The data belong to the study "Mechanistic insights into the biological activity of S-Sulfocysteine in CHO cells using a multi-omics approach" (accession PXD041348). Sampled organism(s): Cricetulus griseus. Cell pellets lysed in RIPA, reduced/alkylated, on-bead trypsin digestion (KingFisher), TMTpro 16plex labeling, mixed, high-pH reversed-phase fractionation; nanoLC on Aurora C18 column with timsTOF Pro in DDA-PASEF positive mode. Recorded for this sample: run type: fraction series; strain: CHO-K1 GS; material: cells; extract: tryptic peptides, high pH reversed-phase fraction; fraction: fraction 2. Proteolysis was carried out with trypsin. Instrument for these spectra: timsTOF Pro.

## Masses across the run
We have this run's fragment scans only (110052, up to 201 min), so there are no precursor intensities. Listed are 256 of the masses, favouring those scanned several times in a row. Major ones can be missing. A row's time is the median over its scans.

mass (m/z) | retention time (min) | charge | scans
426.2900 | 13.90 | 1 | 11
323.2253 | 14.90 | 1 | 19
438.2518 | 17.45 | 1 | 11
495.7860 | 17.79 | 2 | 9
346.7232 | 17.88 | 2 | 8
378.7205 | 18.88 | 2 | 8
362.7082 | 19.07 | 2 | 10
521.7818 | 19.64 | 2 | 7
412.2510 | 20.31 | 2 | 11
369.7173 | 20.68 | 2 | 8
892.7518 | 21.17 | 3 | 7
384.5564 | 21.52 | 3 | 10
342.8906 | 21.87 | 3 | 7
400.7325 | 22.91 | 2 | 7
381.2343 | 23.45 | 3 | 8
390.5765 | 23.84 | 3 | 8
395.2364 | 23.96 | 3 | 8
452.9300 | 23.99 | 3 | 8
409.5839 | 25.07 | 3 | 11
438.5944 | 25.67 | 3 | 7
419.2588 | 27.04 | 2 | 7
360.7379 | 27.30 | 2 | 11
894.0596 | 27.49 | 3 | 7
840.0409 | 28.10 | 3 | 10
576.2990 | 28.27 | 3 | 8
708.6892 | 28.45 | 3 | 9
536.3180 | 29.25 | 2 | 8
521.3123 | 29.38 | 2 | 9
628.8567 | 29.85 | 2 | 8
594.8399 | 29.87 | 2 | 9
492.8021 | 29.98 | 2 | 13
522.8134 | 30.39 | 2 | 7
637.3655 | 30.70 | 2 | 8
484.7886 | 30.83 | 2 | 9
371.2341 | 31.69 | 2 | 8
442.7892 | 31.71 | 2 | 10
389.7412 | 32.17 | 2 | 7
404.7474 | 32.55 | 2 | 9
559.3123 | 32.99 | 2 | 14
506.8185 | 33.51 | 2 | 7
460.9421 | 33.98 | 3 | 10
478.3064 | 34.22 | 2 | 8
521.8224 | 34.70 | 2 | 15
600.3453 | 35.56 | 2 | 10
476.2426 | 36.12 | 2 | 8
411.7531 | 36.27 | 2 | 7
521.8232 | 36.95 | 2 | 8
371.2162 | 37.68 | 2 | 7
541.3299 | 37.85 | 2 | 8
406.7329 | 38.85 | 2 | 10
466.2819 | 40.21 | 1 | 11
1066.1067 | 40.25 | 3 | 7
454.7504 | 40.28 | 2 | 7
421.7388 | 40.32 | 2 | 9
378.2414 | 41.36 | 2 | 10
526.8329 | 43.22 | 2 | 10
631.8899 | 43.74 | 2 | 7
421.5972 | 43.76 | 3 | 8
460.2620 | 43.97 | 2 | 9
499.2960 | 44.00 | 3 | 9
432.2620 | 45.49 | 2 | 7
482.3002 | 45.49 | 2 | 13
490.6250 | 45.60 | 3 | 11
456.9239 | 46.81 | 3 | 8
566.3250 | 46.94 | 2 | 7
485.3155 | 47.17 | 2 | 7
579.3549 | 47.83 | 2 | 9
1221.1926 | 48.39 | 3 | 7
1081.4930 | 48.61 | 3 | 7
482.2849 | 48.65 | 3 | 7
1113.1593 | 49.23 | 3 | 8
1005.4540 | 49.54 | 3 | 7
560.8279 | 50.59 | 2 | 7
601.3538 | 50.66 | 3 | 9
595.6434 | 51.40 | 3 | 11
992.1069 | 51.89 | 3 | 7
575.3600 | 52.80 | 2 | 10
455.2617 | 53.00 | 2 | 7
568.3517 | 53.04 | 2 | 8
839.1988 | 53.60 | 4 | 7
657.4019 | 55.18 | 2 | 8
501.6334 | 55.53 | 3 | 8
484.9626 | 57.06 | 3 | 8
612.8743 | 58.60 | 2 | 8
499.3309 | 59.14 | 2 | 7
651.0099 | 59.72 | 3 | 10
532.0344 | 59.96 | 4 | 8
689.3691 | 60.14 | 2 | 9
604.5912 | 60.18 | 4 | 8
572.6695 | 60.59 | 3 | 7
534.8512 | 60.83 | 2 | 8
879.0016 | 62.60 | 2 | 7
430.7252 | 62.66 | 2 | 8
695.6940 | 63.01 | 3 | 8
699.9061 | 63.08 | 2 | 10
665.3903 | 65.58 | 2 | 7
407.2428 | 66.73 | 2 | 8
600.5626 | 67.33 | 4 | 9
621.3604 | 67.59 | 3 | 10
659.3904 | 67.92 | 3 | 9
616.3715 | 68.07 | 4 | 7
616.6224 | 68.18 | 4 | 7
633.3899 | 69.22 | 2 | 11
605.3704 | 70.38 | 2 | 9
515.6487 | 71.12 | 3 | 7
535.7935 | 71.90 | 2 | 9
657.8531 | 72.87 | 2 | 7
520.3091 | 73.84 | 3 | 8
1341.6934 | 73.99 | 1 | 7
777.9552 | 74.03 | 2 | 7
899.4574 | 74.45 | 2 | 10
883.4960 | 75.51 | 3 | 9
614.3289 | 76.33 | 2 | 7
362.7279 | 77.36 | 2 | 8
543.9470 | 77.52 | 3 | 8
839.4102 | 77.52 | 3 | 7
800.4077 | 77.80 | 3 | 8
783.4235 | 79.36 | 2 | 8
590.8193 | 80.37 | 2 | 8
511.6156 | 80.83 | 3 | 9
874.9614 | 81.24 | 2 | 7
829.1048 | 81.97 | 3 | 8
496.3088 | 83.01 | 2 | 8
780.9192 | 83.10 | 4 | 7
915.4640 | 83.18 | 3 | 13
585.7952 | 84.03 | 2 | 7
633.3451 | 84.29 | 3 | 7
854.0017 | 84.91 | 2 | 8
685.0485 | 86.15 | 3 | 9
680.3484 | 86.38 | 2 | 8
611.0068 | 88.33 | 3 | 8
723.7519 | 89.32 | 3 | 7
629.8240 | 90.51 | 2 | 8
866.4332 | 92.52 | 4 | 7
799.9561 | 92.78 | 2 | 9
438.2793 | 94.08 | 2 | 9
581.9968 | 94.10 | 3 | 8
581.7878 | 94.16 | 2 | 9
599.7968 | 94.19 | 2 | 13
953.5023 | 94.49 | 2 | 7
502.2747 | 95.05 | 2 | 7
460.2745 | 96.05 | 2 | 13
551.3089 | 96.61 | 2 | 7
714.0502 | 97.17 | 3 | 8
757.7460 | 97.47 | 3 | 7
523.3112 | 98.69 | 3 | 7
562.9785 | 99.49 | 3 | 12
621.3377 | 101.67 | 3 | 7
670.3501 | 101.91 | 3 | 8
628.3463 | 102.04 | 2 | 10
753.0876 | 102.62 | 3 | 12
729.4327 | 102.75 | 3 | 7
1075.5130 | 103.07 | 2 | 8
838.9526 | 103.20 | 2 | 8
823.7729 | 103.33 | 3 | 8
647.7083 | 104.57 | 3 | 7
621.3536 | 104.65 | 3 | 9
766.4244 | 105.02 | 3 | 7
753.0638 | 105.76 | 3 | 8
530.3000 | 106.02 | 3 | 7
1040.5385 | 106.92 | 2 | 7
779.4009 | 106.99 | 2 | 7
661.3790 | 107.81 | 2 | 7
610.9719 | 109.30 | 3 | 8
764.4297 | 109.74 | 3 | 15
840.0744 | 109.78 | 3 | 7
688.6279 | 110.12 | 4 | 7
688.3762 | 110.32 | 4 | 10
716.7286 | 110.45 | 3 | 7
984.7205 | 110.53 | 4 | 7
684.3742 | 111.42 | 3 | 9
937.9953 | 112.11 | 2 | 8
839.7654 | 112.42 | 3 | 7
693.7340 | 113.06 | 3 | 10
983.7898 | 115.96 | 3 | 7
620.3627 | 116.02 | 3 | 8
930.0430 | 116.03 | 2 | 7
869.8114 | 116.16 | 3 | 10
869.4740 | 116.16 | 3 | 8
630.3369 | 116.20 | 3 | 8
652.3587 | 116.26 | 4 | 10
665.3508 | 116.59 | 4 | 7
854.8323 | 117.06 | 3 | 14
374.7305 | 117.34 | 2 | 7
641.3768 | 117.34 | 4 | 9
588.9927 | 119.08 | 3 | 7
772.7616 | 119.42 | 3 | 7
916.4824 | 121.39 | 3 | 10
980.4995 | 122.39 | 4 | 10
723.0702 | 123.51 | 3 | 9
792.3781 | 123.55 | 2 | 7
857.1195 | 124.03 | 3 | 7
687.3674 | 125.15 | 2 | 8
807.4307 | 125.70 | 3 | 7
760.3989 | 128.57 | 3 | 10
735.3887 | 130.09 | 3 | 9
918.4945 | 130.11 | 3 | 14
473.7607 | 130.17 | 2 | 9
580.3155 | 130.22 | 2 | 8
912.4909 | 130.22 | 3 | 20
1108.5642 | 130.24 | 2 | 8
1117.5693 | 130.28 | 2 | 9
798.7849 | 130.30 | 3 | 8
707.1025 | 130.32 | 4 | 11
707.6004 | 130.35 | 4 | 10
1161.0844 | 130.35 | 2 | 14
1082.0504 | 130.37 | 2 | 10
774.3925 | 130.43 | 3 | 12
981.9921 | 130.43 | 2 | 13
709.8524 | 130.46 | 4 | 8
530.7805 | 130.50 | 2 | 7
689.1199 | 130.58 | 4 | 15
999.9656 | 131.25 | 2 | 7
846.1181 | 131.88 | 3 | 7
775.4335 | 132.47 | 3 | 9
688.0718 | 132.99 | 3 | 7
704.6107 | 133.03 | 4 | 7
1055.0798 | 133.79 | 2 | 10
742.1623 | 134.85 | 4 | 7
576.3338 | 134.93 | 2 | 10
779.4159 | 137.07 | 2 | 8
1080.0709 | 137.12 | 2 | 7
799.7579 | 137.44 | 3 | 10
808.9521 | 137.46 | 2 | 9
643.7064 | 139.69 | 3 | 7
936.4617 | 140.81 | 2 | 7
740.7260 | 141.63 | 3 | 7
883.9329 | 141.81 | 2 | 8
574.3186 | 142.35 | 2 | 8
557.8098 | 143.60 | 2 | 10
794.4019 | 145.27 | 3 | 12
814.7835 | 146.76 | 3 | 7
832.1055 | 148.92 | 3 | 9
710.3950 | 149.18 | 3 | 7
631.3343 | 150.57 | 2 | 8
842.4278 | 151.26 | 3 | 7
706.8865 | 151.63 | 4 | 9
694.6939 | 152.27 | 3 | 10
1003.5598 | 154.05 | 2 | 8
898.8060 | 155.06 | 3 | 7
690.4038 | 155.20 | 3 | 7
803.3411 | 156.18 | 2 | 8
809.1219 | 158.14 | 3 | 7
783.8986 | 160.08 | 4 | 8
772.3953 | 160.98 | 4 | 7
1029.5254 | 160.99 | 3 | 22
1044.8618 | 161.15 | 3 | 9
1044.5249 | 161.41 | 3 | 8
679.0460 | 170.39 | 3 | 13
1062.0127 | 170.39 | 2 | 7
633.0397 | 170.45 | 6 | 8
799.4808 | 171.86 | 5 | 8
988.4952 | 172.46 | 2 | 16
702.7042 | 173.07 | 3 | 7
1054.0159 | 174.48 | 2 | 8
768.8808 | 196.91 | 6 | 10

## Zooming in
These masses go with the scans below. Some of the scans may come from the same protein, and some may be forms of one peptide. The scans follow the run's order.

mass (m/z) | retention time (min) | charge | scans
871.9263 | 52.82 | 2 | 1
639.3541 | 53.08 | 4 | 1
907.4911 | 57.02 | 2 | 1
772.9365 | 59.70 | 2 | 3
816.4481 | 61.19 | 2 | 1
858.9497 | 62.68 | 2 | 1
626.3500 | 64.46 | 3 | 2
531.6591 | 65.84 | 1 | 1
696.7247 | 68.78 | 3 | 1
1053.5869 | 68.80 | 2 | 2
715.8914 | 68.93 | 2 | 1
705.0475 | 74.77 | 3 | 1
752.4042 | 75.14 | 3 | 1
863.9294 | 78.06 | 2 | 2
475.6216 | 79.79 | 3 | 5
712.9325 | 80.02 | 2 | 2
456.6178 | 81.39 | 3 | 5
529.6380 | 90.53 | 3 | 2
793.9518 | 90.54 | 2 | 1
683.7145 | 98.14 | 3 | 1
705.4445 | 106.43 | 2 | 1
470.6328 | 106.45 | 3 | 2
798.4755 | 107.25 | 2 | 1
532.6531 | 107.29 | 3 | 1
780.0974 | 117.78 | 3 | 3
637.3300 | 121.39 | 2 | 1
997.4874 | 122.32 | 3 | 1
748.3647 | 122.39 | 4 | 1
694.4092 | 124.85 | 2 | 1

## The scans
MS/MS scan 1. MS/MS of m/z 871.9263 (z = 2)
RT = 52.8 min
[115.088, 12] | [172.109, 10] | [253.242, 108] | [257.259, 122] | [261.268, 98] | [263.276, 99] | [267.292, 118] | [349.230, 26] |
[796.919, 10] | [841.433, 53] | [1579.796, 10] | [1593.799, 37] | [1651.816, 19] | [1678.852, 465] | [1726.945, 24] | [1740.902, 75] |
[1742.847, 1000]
Best hit: [TMTpro]-C[Carbamidomethyl]GEM[Oxidation]AQAASAAVTR - 0.60
Peaks accounted for: p+ 1742.847

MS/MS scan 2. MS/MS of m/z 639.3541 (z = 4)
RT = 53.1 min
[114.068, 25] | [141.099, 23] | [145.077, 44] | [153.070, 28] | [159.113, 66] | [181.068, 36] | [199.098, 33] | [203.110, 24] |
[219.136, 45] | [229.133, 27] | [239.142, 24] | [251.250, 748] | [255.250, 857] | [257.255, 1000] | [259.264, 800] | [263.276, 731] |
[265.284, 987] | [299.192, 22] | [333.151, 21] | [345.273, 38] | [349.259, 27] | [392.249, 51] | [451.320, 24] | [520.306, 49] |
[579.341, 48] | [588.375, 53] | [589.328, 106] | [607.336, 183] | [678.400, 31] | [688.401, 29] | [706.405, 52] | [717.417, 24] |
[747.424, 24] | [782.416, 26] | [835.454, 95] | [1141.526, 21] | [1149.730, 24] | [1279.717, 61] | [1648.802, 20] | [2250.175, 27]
Best hit: [TMTpro]-SQSVEPESQEK[TMTpro]EHK[TMTpro] - 0.90
Peaks accounted for: b1+ 392.249 | y1+ 451.320 | b2+ 520.306 | a3+ 579.341 | y2+ 588.375 | b3-H2O+ 589.328 | b3+ 607.336 | b4-H2O+ 688.401 | b4+ 706.405 | y3+ 717.417 | y7++ 747.424 | b5+ 835.454 | y4+ 1149.730

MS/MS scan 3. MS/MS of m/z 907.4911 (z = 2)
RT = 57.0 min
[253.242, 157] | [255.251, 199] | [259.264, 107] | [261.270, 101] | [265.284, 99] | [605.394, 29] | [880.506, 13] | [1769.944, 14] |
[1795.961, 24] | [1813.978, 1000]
Best hit: [TMTpro]-DTSPSAASSTPGK[TMTpro] - 0.60
Peaks accounted for: y3+ 605.394 | y6+ 880.506 | p+ 1813.978

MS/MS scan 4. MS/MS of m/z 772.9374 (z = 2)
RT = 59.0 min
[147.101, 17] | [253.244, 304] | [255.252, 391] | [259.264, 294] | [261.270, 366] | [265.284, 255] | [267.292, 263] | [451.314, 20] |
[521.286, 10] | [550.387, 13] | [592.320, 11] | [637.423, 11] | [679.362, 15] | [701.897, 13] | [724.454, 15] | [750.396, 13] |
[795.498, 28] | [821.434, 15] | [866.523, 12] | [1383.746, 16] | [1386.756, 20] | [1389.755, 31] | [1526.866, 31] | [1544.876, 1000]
Best hit: [TMTpro]-SEASAASSVK[TMTpro] - 0.90
Peaks accounted for: y1+ 451.314 | b2+ 521.286 | y2+ 550.387 | b3+ 592.320 | y3+ 637.423 | b4+ 679.362 | y4+ 724.454 | b5+ 750.396 | y5+ 795.498 | b6+ 821.434 | y6+ 866.523 | p+ 1544.876

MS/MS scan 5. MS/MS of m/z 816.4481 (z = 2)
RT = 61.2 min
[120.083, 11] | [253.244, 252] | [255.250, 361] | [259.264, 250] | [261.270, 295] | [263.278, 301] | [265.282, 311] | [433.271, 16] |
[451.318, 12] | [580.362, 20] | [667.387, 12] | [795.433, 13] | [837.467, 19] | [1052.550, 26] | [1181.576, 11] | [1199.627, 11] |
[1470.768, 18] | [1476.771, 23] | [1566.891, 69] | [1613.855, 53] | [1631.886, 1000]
Best hit: [TMTpro]-QFSQQEEK[TMTpro] - 0.90
Peaks accounted for: immonium F 120.083 | b1+ 433.271 | y1+ 451.318 | y2+ 580.362 | b4+ 795.433 | y4+ 837.467 | b6+ 1052.550 | b7+ 1181.576 | y7+ 1199.627 | p+ 1631.886

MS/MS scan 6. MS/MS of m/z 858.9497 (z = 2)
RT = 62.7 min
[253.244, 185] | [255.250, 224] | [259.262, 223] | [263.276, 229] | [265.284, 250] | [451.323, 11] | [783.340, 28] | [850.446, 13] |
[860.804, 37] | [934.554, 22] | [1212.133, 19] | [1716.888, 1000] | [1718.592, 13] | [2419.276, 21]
Best hit: [TMTpro]-SC[Carbamidomethyl]C[Carbamidomethyl]APSEAVK[TMTpro] - 0.60
Peaks accounted for: y1+ 451.323 | b4+ 783.340 | p-NH3++ 850.446 | y6+ 934.554 | p+ 1716.888

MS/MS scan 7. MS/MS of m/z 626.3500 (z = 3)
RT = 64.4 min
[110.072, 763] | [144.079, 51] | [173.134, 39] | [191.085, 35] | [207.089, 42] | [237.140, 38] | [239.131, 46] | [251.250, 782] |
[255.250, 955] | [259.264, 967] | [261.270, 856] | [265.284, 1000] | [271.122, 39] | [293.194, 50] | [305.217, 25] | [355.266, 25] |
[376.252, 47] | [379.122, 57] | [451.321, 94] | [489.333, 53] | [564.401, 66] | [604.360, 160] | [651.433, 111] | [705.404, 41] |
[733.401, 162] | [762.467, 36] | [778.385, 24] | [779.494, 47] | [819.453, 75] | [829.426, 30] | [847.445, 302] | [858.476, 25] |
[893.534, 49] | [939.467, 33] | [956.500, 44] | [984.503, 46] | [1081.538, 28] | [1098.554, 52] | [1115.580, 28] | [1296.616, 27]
Best hit: [TMTpro]-ALDENHNQSLK[TMTpro] - 0.99
Peaks accounted for: immonium H 110.072 | b1+ 376.252 | y1+ 451.321 | b2+ 489.333 | y2+ 564.401 | b3+ 604.360 | y3+ 651.433 | a4+ 705.404 | b4+ 733.401 | y4-NH3+ 762.467 | y4+ 779.494 | a5+ 819.453 | b5+ 847.445 | y5+ 893.534 | b6+ 984.503 | b7+ 1098.554 | b9-NH3+ 1296.616

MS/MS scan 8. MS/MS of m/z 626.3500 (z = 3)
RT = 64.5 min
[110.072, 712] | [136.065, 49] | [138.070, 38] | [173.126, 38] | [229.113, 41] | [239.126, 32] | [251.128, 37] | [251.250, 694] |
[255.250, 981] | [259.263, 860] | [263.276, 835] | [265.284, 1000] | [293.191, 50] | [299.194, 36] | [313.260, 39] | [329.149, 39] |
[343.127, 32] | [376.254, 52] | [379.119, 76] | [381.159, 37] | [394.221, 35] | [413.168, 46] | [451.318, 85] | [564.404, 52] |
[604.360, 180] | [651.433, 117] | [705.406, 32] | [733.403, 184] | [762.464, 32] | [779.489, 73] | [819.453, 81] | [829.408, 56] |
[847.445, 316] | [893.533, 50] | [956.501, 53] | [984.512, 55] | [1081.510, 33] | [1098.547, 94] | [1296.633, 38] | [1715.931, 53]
The same precursor as scan 7 and at about the same time. Shared peaks include that scan's b5+, b6+, b7+, y1+, y2+, y3+, y4+ and y5+.
Best hit: [TMTpro]-ALDENHNQSLK[TMTpro] - 0.99
Peaks accounted for: immonium H 110.072 | b1+ 376.254 | y1+ 451.318 | y2+ 564.404 | b3+ 604.360 | y3+ 651.433 | a4+ 705.406 | b4+ 733.403 | y4-NH3+ 762.464 | y4+ 779.489 | a5+ 819.453 | b5+ 847.445 | y5+ 893.533 | b6+ 984.512 | b7-NH3+ 1081.510 | b7+ 1098.547

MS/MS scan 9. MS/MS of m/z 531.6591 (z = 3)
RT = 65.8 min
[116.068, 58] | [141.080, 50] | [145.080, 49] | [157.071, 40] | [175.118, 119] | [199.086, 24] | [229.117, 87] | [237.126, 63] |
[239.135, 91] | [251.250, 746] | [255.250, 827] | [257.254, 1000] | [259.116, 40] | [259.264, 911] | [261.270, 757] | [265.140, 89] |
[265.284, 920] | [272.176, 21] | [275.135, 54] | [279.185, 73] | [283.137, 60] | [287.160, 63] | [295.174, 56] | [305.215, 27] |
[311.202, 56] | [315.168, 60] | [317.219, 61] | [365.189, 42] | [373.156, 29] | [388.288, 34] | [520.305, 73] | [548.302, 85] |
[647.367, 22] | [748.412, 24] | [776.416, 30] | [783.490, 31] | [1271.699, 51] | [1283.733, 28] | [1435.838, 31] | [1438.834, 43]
Best hit: [TMTpro]-NEVEK[TMTpro]LPR - 0.90
Peaks accounted for: y1+ 175.118 | y2+ 272.176 | whole tag 305.215 | a2+ 520.305 | b2+ 548.302 | b3+ 647.367 | b4+ 776.416

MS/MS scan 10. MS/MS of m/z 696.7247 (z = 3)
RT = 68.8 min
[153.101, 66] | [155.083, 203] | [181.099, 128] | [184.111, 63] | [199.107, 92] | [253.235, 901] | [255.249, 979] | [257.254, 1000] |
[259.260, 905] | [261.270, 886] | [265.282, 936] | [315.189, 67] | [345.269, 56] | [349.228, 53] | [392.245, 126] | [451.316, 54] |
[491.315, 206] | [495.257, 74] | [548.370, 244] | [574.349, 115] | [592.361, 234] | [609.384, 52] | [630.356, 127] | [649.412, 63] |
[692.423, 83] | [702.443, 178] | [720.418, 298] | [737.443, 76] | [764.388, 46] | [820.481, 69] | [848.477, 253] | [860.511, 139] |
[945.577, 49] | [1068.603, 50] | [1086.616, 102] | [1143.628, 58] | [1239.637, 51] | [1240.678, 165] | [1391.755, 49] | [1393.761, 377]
Best hit: [TMTpro]-SVTQQPGPEGTAT[Dehydrated]PK[TMTpro] - 0.40; alternatively [TMTpro]-SVTQQPGPEGT[Dehydrated]ATPK[TMTpro] - 0.35
The peaks do not settle the modification site.
Fragments explained for the first candidate: b1+ 392.245 | y1+ 451.316 | b2+ 491.315 | y2+ 548.370 | b3-H2O+ 574.349 | b3+ 592.361 | a4+ 692.423 | y4+ 702.443 | b4+ 720.418 | a5+ 820.481 | b5+ 848.477 | y6+ 860.511 | y8-H2O+ 1068.603 | y8+ 1086.616 | y9+ 1143.628 | y10+ 1240.678

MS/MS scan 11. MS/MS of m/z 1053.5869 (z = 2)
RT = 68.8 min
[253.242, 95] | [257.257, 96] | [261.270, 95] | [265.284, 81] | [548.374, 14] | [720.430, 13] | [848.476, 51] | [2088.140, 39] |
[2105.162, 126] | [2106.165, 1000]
Best hit: [TMTpro]-SVTQQPGPEGTATPK[TMTpro] - 0.60
Peaks accounted for: y2+ 548.374 | b4+ 720.430 | b5+ 848.476 | p+ 2106.165

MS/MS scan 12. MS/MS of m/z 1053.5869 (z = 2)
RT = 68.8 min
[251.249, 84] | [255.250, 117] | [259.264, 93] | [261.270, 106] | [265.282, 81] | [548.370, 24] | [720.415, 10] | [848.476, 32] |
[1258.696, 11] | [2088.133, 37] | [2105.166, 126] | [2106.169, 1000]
Best hit: [TMTpro]-SVTQQPGPEGTATPK[TMTpro] - 0.60
Peaks accounted for: y2+ 548.370 | b4+ 720.415 | b5+ 848.476 | y10+ 1258.696 | p+ 2106.169

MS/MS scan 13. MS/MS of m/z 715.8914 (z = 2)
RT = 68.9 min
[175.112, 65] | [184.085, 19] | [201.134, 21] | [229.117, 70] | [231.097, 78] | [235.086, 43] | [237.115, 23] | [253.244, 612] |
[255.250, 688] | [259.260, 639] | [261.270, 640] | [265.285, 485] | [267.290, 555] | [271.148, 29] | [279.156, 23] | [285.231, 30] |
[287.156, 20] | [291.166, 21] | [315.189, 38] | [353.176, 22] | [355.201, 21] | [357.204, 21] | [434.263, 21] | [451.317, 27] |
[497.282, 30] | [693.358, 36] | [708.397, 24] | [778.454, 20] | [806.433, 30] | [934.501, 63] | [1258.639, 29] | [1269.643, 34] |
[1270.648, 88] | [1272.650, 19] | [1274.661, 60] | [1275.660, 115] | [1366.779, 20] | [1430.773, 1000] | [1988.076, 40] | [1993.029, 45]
Best hit: [TMTpro]-EVC[Carbamidomethyl]LQPQPR - 0.90
Peaks accounted for: b1+ 434.263 | y4+ 497.282 | b3+ 693.358 | b4+ 806.433 | b5+ 934.501 | p+ 1430.773

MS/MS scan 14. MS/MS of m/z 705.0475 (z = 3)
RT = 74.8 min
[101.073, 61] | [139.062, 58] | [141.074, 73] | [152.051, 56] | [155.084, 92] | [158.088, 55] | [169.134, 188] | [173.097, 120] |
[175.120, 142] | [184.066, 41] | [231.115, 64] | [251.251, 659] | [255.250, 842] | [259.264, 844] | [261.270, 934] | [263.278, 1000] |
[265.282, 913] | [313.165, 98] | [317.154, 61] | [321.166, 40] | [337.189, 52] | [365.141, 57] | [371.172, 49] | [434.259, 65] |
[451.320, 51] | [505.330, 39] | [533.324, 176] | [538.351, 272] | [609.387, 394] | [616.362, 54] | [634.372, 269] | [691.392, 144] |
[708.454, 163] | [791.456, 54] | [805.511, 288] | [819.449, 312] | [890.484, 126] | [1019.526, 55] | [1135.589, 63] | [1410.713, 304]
Best hit: [TMTpro]-EVTGQAEDSSPVASK[TMTpro] - 0.99
Peaks accounted for: b1+ 434.259 | y1+ 451.320 | a2+ 505.330 | b2+ 533.324 | y2+ 538.351 | y3+ 609.387 | b3-H2O+ 616.362 | b3+ 634.372 | b4+ 691.392 | y4+ 708.454 | a5+ 791.456 | y5+ 805.511 | b5+ 819.449 | b6+ 890.484 | b7+ 1019.526

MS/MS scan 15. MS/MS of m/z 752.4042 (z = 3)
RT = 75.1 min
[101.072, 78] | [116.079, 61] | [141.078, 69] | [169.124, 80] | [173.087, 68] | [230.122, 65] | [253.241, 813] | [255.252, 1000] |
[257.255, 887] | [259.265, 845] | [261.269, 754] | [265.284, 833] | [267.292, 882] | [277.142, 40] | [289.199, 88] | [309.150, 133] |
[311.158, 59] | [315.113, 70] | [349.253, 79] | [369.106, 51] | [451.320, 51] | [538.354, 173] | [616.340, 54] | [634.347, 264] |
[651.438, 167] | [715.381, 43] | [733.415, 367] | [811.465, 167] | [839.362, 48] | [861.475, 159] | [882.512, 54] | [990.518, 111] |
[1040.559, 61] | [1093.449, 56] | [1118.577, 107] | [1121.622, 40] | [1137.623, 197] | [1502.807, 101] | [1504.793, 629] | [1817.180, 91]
Best hit: [TMTpro]-QNSVQEQPGTAC[Carbamidomethyl]LSK[TMTpro] - 0.99
Peaks accounted for: immonium Q 101.072 | y1+ 451.320 | y2+ 538.354 | b3-H2O+ 616.340 | b3+ 634.347 | y3+ 651.438 | b4+ 733.415 | y4+ 811.465 | b5+ 861.475 | y5+ 882.512 | b6+ 990.518 | y7+ 1040.559 | b7+ 1118.577 | y8+ 1137.623 | y11-H2O+ 1504.793

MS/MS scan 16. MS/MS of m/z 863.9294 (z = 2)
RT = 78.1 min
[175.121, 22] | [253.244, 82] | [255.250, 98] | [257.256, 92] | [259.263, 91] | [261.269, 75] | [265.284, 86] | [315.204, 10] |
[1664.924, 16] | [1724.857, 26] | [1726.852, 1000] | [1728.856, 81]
Best hit: [TMTpro]-C[Carbamidomethyl]GEMAQAASAAVTR - 0.60
Peaks accounted for: y1+ 175.121 | p+ 1726.852

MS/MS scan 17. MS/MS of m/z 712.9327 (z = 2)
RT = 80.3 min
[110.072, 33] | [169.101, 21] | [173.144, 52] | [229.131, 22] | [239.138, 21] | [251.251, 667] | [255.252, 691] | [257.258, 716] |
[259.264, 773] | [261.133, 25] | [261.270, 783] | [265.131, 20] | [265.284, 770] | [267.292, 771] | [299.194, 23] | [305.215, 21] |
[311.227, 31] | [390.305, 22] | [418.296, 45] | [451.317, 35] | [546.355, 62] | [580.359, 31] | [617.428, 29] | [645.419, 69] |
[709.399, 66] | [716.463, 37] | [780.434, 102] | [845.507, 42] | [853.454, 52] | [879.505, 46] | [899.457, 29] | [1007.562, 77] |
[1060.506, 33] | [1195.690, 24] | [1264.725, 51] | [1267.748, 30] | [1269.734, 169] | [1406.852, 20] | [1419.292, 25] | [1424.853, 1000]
Best hit: [TMTpro]-IQVAEEK[TMTpro] - 0.90
Peaks accounted for: whole tag 305.215 | a1+ 390.305 | b1+ 418.296 | y1+ 451.317 | b2+ 546.355 | y2+ 580.359 | a3+ 617.428 | b3+ 645.419 | y3+ 709.399 | b4+ 716.463 | y4+ 780.434 | b5+ 845.507 | y5+ 879.505 | y6+ 1007.562 | p+ 1424.853

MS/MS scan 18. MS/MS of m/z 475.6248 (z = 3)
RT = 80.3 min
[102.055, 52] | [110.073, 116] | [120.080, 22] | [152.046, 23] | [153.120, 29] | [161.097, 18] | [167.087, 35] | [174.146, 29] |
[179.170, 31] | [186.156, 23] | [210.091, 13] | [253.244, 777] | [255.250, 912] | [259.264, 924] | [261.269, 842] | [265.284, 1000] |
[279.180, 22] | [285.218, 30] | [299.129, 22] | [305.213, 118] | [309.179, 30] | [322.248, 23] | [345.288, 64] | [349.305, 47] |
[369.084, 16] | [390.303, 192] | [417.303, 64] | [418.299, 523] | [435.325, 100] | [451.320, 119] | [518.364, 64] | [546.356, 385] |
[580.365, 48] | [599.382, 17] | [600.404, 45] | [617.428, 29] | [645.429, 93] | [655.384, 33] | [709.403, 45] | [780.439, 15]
The same neutral mass as scan 17, in a different charge state and at about the same time. Recurring here: scan 17's b1+, b2+, b3+, y1+, y2+, y3+ and y4+.
Best hit: [TMTpro]-IQVAEEK[TMTpro] - 0.99
Peaks accounted for: immonium E 102.055 | whole tag 305.213 | a1+ 390.303 | b1+ 418.299 | y1+ 451.320 | a2+ 518.364 | b2+ 546.356 | y2+ 580.365 | a3+ 617.428 | b3+ 645.429 | y3+ 709.403 | y4+ 780.439

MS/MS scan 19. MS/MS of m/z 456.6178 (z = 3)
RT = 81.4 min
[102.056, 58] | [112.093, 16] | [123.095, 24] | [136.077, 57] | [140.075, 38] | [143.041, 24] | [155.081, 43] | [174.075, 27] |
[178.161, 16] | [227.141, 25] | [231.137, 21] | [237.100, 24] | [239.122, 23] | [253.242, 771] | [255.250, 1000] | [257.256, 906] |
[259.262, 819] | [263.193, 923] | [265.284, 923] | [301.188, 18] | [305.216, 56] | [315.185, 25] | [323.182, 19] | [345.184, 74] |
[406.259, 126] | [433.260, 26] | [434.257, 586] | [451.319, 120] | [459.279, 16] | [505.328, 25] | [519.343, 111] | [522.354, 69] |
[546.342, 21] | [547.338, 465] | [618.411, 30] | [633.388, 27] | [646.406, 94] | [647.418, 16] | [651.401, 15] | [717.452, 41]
Best hit: [TMTpro]-ELVAEAK[TMTpro] - 0.98
Peaks accounted for: immonium E 102.056 | whole tag 305.216 | a1+ 406.259 | b1+ 434.257 | y1+ 451.319 | y6-NH3++ 459.279 | y2-NH3+ 505.328 | a2+ 519.343 | y2+ 522.354 | b2+ 547.338 | a3+ 618.411 | y3-H2O+ 633.388 | b3+ 646.406 | y3+ 651.401 | b4+ 717.452

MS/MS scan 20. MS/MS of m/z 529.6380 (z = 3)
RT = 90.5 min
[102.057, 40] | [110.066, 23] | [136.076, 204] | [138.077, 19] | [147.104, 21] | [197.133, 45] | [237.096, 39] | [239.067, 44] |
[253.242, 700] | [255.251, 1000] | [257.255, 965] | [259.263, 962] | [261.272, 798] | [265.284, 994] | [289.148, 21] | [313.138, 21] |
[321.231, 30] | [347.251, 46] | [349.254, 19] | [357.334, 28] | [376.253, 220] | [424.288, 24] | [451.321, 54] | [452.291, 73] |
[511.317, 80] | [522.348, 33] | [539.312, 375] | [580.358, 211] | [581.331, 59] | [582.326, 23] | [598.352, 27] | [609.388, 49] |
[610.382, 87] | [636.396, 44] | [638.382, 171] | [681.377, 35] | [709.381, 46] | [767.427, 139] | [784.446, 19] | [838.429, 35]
Best hit: [TMTpro]-FEQEINAK[TMTpro] - 0.90
Peaks accounted for: a1+ 424.288 | y1+ 451.321 | b1+ 452.291 | y2+ 522.348 | b2+ 581.331 | y3+ 636.396 | a3+ 681.377 | b3+ 709.381 | b4+ 838.429

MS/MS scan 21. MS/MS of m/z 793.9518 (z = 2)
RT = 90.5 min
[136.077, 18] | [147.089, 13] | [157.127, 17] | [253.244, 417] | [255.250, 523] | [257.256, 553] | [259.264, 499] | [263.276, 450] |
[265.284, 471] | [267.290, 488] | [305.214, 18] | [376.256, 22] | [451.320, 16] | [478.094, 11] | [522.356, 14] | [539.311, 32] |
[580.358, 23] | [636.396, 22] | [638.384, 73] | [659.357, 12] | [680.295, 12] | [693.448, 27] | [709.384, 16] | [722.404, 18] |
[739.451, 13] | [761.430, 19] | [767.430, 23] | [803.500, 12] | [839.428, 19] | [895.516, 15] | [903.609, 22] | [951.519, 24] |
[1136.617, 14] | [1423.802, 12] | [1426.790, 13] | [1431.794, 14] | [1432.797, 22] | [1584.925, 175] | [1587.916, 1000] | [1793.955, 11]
Same neutral mass as scan 20, at another charge and at about the same time. Shared peaks include that scan's b3+, y1+, y2+ and y3+.
Best hit: [TMTpro]-FEQEINAK[TMTpro] - 0.90
Peaks accounted for: whole tag 305.214 | y1+ 451.320 | y2+ 522.356 | y3+ 636.396 | b3+ 709.384 | b5+ 951.519

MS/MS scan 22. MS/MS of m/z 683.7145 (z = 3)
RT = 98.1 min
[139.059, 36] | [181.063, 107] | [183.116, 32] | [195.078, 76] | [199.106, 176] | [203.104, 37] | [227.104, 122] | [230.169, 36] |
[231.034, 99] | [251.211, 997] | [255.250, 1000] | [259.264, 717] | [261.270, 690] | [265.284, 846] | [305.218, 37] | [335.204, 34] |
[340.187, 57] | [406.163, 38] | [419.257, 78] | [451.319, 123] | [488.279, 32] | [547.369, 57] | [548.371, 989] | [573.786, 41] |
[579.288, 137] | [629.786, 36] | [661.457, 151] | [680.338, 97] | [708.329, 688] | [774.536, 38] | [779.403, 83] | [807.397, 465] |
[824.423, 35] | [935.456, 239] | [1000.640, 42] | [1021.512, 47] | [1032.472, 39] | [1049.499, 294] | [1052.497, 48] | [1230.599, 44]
Best hit: [TMTpro]-NC[Carbamidomethyl]EVQNPELLPK[TMTpro] - 0.99
Peaks accounted for: int PEL 340.187 | b1+ 419.257 | y1+ 451.319 | y2+ 548.371 | b2+ 579.288 | y3+ 661.457 | a3+ 680.338 | b3+ 708.329 | y4+ 774.536 | a4+ 779.403 | b4+ 807.397 | b5+ 935.456 | y6+ 1000.640 | b6-NH3+ 1032.472 | b6+ 1049.499

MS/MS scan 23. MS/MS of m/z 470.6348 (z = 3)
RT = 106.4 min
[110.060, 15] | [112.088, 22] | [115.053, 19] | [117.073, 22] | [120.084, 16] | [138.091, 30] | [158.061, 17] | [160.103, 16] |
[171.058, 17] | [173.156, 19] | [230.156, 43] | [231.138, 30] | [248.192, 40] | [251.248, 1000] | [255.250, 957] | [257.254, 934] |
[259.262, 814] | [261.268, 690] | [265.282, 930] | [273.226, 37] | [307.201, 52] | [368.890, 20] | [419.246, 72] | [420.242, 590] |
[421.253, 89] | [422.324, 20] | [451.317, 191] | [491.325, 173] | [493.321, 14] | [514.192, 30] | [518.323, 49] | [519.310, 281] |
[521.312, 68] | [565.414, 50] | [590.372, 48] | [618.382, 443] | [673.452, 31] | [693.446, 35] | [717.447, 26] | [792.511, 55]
Best hit: [TMTpro]-DVVVELK[TMTpro] - 0.95
Peaks accounted for: b1+ 420.242 | y1+ 451.317 | b2+ 519.310 | b3+ 618.382 | y3+ 693.446 | b4+ 717.447 | y4+ 792.511

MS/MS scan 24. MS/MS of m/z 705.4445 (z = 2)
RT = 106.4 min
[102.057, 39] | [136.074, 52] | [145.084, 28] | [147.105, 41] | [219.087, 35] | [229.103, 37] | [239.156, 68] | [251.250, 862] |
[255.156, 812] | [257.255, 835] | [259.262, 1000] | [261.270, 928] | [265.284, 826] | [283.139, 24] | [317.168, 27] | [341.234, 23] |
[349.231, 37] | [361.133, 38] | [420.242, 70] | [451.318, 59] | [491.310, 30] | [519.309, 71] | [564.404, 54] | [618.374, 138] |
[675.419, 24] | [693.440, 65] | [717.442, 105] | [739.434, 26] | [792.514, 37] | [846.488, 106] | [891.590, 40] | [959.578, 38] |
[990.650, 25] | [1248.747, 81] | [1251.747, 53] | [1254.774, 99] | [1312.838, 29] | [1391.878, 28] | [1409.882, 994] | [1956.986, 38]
The same neutral mass as scan 23, in a different charge state and at about the same time. Recurring here: that scan's b1+, b2+, b3+, b4+, y1+, y3+ and y4+.
Best hit: [TMTpro]-DVVVELK[TMTpro] - 0.90
Peaks accounted for: b1+ 420.242 | y1+ 451.318 | a2+ 491.310 | b2+ 519.309 | y2+ 564.404 | b3+ 618.374 | y3+ 693.440 | b4+ 717.442 | y4+ 792.514 | b5+ 846.488 | y5+ 891.590 | b6+ 959.578 | y6+ 990.650 | p+ 1409.882

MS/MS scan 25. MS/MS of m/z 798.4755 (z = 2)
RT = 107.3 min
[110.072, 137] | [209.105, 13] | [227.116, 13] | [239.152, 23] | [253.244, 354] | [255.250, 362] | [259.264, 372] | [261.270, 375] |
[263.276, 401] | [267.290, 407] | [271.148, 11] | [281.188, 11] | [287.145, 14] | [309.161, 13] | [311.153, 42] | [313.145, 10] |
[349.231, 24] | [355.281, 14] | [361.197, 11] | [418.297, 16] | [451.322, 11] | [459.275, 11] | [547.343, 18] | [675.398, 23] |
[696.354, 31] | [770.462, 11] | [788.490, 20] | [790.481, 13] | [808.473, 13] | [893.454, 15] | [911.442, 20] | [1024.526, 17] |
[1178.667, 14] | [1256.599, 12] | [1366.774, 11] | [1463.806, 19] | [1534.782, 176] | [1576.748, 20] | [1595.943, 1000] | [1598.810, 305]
Best hit: [TMTpro]-IEQLEEVK[TMTpro] - 0.90
Peaks accounted for: b1+ 418.297 | y1+ 451.322 | b2+ 547.343 | b3+ 675.398 | b4-H2O+ 770.462 | b4+ 788.490 | y4+ 808.473 | y7+ 1178.667

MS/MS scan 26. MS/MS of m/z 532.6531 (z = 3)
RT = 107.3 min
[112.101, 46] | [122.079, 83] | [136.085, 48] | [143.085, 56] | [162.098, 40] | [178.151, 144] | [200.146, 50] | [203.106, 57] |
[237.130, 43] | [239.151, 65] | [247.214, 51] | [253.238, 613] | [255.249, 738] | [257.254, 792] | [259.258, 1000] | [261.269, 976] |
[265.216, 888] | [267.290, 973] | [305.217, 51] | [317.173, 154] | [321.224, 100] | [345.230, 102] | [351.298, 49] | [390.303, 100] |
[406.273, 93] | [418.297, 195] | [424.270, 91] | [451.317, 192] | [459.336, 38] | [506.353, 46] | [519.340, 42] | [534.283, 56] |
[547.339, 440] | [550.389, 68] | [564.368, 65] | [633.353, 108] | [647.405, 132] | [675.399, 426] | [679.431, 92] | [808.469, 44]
The same neutral mass as scan 25, in a different charge state and at about the same time. Shared peaks include that scan's b1+, b2+, b3+, y1+ and y4+.
Best hit: [TMTpro]-IEQLEEVK[TMTpro] - 0.99
Peaks accounted for: a1+ 390.303 | b1+ 418.297 | y1+ 451.317 | a2+ 519.340 | b2+ 547.339 | y2+ 550.389 | a3+ 647.405 | b3+ 675.399 | y3+ 679.431 | y4+ 808.469

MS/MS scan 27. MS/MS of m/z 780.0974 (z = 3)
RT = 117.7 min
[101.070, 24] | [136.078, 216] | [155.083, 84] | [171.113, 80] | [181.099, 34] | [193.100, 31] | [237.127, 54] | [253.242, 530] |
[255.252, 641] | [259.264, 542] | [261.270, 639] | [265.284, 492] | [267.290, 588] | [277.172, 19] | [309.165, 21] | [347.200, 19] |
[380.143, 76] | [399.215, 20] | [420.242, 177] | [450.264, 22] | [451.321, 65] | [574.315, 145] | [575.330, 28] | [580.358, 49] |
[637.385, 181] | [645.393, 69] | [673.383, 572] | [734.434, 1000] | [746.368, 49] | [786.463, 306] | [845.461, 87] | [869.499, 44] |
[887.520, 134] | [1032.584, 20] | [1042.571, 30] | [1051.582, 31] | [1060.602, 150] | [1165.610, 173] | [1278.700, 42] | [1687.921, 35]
Best hit: [TMTpro]-DPGVITYDLPTQPGEK[TMTpro] - 0.99
Peaks accounted for: immonium Q 101.070 | immonium Y 136.078 | int PG 155.083 | int TYD 380.143 | b1+ 420.242 | y1+ 451.321 | b3+ 574.315 | y2+ 580.358 | y3+ 637.385 | a4+ 645.393 | b4+ 673.383 | y4+ 734.434 | b5+ 786.463 | y5-NH3+ 845.461 | b6-H2O+ 869.499 | b6+ 887.520 | b7-H2O+ 1032.584 | y7-H2O+ 1042.571 | y7+ 1060.602 | b8+ 1165.610 | b9+ 1278.700

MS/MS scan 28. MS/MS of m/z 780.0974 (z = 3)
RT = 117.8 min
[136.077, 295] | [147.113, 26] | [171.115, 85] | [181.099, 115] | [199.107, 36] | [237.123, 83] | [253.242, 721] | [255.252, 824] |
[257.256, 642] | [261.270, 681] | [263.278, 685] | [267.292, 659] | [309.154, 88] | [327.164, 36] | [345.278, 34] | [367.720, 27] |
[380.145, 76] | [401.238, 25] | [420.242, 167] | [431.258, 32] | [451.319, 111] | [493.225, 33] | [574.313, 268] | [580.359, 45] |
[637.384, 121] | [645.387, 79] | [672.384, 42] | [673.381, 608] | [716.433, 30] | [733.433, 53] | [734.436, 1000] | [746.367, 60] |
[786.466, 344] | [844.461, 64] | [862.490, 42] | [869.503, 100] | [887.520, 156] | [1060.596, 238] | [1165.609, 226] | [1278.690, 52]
The same precursor as scan 27 and at about the same time. The peaks in common include scan 27's b6+, b8+, b9+, y1+, y2+, y3+, y4+ and y7+.
Best hit: [TMTpro]-DPGVITYDLPTQPGEK[TMTpro] - 0.99
Peaks accounted for: immonium Y 136.077 | int PT 199.107 | int PTQ-H2O 309.154 | int PTQ 327.164 | y4++ 367.720 | int TYD 380.145 | b1+ 420.242 | y1+ 451.319 | int ITYD 493.225 | b3+ 574.313 | y2+ 580.359 | y3+ 637.384 | a4+ 645.387 | b4+ 673.381 | y4-H2O+ 716.433 | y4+ 734.436 | b5+ 786.466 | y5+ 862.490 | b6-H2O+ 869.503 | b6+ 887.520 | y7+ 1060.596 | b8+ 1165.609 | b9+ 1278.690

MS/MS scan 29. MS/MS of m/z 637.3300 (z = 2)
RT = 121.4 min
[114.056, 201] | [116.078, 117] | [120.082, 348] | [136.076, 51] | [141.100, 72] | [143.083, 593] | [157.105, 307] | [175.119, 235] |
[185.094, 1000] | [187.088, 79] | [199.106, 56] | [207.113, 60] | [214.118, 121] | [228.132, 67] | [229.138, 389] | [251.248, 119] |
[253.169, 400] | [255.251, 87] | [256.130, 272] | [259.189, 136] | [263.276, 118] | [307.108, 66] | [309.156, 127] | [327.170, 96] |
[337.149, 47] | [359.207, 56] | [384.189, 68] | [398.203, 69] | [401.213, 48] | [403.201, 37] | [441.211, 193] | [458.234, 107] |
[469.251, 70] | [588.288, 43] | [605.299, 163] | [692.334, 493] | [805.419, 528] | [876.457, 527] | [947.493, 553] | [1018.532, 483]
Best hit: [Acetyl]-AAAAAALSFGPER - 0.99
Peaks accounted for: b1+ 114.056 | immonium F 120.082 | int AA 143.083 | y1+ 175.119 | b2+ 185.094 | int AAA 214.118 | a3+ 228.132 | b3+ 256.130 | b4-H2O+ 309.156 | b4+ 327.170 | y3-NH3+ 384.189 | b5+ 398.203 | y3+ 401.213 | y4-NH3+ 441.211 | y4+ 458.234 | y5+ 605.299 | y6+ 692.334 | y7+ 805.419 | y8+ 876.457 | y9+ 947.493 | y10+ 1018.532

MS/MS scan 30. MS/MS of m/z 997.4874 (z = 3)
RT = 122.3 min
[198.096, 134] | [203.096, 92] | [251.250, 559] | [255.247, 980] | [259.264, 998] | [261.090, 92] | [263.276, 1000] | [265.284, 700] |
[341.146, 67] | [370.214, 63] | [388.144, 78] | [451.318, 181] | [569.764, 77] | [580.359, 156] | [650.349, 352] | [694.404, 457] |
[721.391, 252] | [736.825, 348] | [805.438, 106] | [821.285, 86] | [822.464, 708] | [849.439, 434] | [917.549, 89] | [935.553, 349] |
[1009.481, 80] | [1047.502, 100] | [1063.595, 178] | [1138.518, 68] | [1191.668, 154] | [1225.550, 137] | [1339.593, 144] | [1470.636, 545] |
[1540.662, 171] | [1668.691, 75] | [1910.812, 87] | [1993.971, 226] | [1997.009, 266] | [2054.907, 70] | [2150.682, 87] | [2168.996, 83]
Best hit: [TMTpro]-DMVAQC[Carbamidomethyl]ESNMSELQQLQNEK[TMTpro] - 0.99
Peaks accounted for: y1+ 451.318 | y2+ 580.359 | b3+ 650.349 | y3+ 694.404 | b4+ 721.391 | y4-NH3+ 805.438 | y4+ 822.464 | b5+ 849.439 | y5-H2O+ 917.549 | y5+ 935.553 | b6+ 1009.481 | y6+ 1063.595 | b7+ 1138.518 | y7+ 1191.668 | b8+ 1225.550 | b9+ 1339.593 | b10+ 1470.636 | b11-NH3+ 1540.662 | b12-H2O+ 1668.691 | b14-NH3+ 1910.812 | b16+ 2168.996

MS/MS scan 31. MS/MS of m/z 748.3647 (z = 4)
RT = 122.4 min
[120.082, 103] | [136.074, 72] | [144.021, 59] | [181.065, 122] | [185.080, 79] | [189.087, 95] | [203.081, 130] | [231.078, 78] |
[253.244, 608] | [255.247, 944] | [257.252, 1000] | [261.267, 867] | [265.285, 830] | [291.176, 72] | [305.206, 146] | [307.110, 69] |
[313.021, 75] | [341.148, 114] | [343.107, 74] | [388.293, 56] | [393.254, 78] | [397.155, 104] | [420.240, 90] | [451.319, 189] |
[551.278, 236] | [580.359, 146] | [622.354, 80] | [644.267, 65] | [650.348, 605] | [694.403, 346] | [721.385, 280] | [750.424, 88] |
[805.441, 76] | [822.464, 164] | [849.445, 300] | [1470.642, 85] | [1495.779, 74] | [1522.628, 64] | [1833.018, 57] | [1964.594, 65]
The same neutral mass as scan 30, in a different charge state and at about the same time. Shared peaks include that scan's b3+, b4+, b5+, b10+, y1+, y2+, y3+ and y4+.
Best hit: [TMTpro]-DMVAQC[Carbamidomethyl]ESNMSELQQLQNEK[TMTpro] - 0.99
Peaks accounted for: b1+ 420.240 | y1+ 451.319 | b2+ 551.278 | y2+ 580.359 | a3+ 622.354 | b3+ 650.348 | y3+ 694.403 | b4+ 721.385 | y4-NH3+ 805.441 | y4+ 822.464 | b5+ 849.445 | b10+ 1470.642

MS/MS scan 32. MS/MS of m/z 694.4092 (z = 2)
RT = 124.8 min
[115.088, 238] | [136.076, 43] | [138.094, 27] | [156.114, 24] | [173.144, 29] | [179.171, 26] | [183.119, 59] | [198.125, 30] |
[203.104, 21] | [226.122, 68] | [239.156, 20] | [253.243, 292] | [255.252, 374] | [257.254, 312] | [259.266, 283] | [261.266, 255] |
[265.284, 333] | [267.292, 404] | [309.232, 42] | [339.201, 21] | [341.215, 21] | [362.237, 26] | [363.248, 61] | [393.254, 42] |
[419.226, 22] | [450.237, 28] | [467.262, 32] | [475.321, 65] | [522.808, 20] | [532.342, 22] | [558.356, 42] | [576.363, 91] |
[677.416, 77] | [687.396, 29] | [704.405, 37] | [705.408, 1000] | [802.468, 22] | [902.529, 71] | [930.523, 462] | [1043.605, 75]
Best hit: [TMTpro]-GLTEPQIQVV - 0.99
Peaks accounted for: int PQI 339.201 | b1+ 362.237 | int PQIQ 467.262 | b2+ 475.321 | b3-H2O+ 558.356 | b3+ 576.363 | a4+ 677.416 | b4-H2O+ 687.396 | b4+ 705.408 | b5+ 802.468 | a6+ 902.529 | b6+ 930.523 | b7+ 1043.605

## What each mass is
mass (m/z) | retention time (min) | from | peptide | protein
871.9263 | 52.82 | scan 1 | [TMTpro]-C[Carbamidomethyl]GEM[Oxidation]AQAASAAVTR (uncertain) | U6 snRNA-associated Sm-like protein LSm2 (A0A061IM03), if the peptide is right
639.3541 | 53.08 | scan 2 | [TMTpro]-SQSVEPESQEK[TMTpro]EHK[TMTpro] | Prpf38b
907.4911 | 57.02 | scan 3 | [TMTpro]-DTSPSAASSTPGK[TMTpro] (uncertain) | Anln, if the peptide is right
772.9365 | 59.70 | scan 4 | [TMTpro]-SEASAASSVK[TMTpro] | Anln
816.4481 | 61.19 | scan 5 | [TMTpro]-QFSQQEEK[TMTpro] | Stk10
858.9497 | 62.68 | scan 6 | [TMTpro]-SC[Carbamidomethyl]C[Carbamidomethyl]APSEAVK[TMTpro] (uncertain) | Nisch, if the peptide is right
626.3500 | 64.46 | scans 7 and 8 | [TMTpro]-ALDENHNQSLK[TMTpro] | Stk10
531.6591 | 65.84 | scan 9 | [TMTpro]-NEVEK[TMTpro]LPR | Stk10
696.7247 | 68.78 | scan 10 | [TMTpro]-SVTQQPGPEGTAT[Dehydrated]PK[TMTpro] (only a guess) | U6 snRNA-associated Sm-like protein LSm2 (A0A061IM03), if the peptide is right
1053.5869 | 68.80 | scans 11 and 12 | [TMTpro]-SVTQQPGPEGTATPK[TMTpro] (uncertain) | U6 snRNA-associated Sm-like protein LSm2 (A0A061IM03), if the peptide is right
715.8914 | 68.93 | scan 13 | [TMTpro]-EVC[Carbamidomethyl]LQPQPR | Anln
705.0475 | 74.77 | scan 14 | [TMTpro]-EVTGQAEDSSPVASK[TMTpro] | Stk10
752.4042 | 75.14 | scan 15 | [TMTpro]-QNSVQEQPGTAC[Carbamidomethyl]LSK[TMTpro] | Anln
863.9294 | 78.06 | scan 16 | [TMTpro]-C[Carbamidomethyl]GEMAQAASAAVTR (uncertain) | U6 snRNA-associated Sm-like protein LSm2 (A0A061IM03), if the peptide is right
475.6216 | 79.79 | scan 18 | [TMTpro]-IQVAEEK[TMTpro] | Stk10
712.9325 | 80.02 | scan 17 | [TMTpro]-IQVAEEK[TMTpro] | Stk10
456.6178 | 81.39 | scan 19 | [TMTpro]-ELVAEAK[TMTpro] | Stk10
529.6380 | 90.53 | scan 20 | [TMTpro]-FEQEINAK[TMTpro] | Stk10
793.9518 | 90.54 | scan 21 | [TMTpro]-FEQEINAK[TMTpro] | Stk10
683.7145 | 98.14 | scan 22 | [TMTpro]-NC[Carbamidomethyl]EVQNPELLPK[TMTpro] | Anln
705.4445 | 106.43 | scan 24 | [TMTpro]-DVVVELK[TMTpro] | U6 snRNA-associated Sm-like protein LSm2 (A0A061IM03)
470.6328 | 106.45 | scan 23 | [TMTpro]-DVVVELK[TMTpro] | U6 snRNA-associated Sm-like protein LSm2 (A0A061IM03)
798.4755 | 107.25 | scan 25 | [TMTpro]-IEQLEEVK[TMTpro] | Nisch
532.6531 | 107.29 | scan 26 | [TMTpro]-IEQLEEVK[TMTpro] | Nisch
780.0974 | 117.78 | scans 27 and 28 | [TMTpro]-DPGVITYDLPTQPGEK[TMTpro] | U6 snRNA-associated Sm-like protein LSm2 (A0A061IM03)
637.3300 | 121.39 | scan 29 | [Acetyl]-AAAAAALSFGPER | Nisch
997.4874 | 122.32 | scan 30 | [TMTpro]-DMVAQC[Carbamidomethyl]ESNMSELQQLQNEK[TMTpro] | Stk10
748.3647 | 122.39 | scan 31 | [TMTpro]-DMVAQC[Carbamidomethyl]ESNMSELQQLQNEK[TMTpro] | Stk10
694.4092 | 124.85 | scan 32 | [TMTpro]-GLTEPQIQVV | Stk10

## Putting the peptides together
- Scans 4, 13, 15 and 22: 4 peptides of Anillin (Anln, A0A9J7JNQ8). These scans cover residues 134-143, 222-236, 308-319 and 350-358 of its 1139 residues. Scan 3 may belong here too.
- Scans 5, 7, 8, 9, 14, 17, 18, 19, 20, 21, 30, 31 and 32: 9 peptides of non-specific serine/threonine protein kinase (Stk10, A0A9J7GAF4). These scans cover residues 128-137, 305-311, 425-446, 601-608, 669-676, 845-852, 871-890 and 904-914 of its 970 residues.
- Scans 23, 24, 27 and 28: 2 peptides of U6 snRNA-associated Sm-like protein LSm2 (H671_1g2778, A0A061IM03). These scans cover residues 233-239 and 498-513 of its 2389 residues. Scans 1, 10, 11, 12 and 16 may belong here too.
- Scans 25, 26 and 29: 2 peptides of Nischarin (Nisch, A0A9J7EWY4). These scans cover residues 2-14 and 392-399 of its 1549 residues. Scan 6 may belong here too.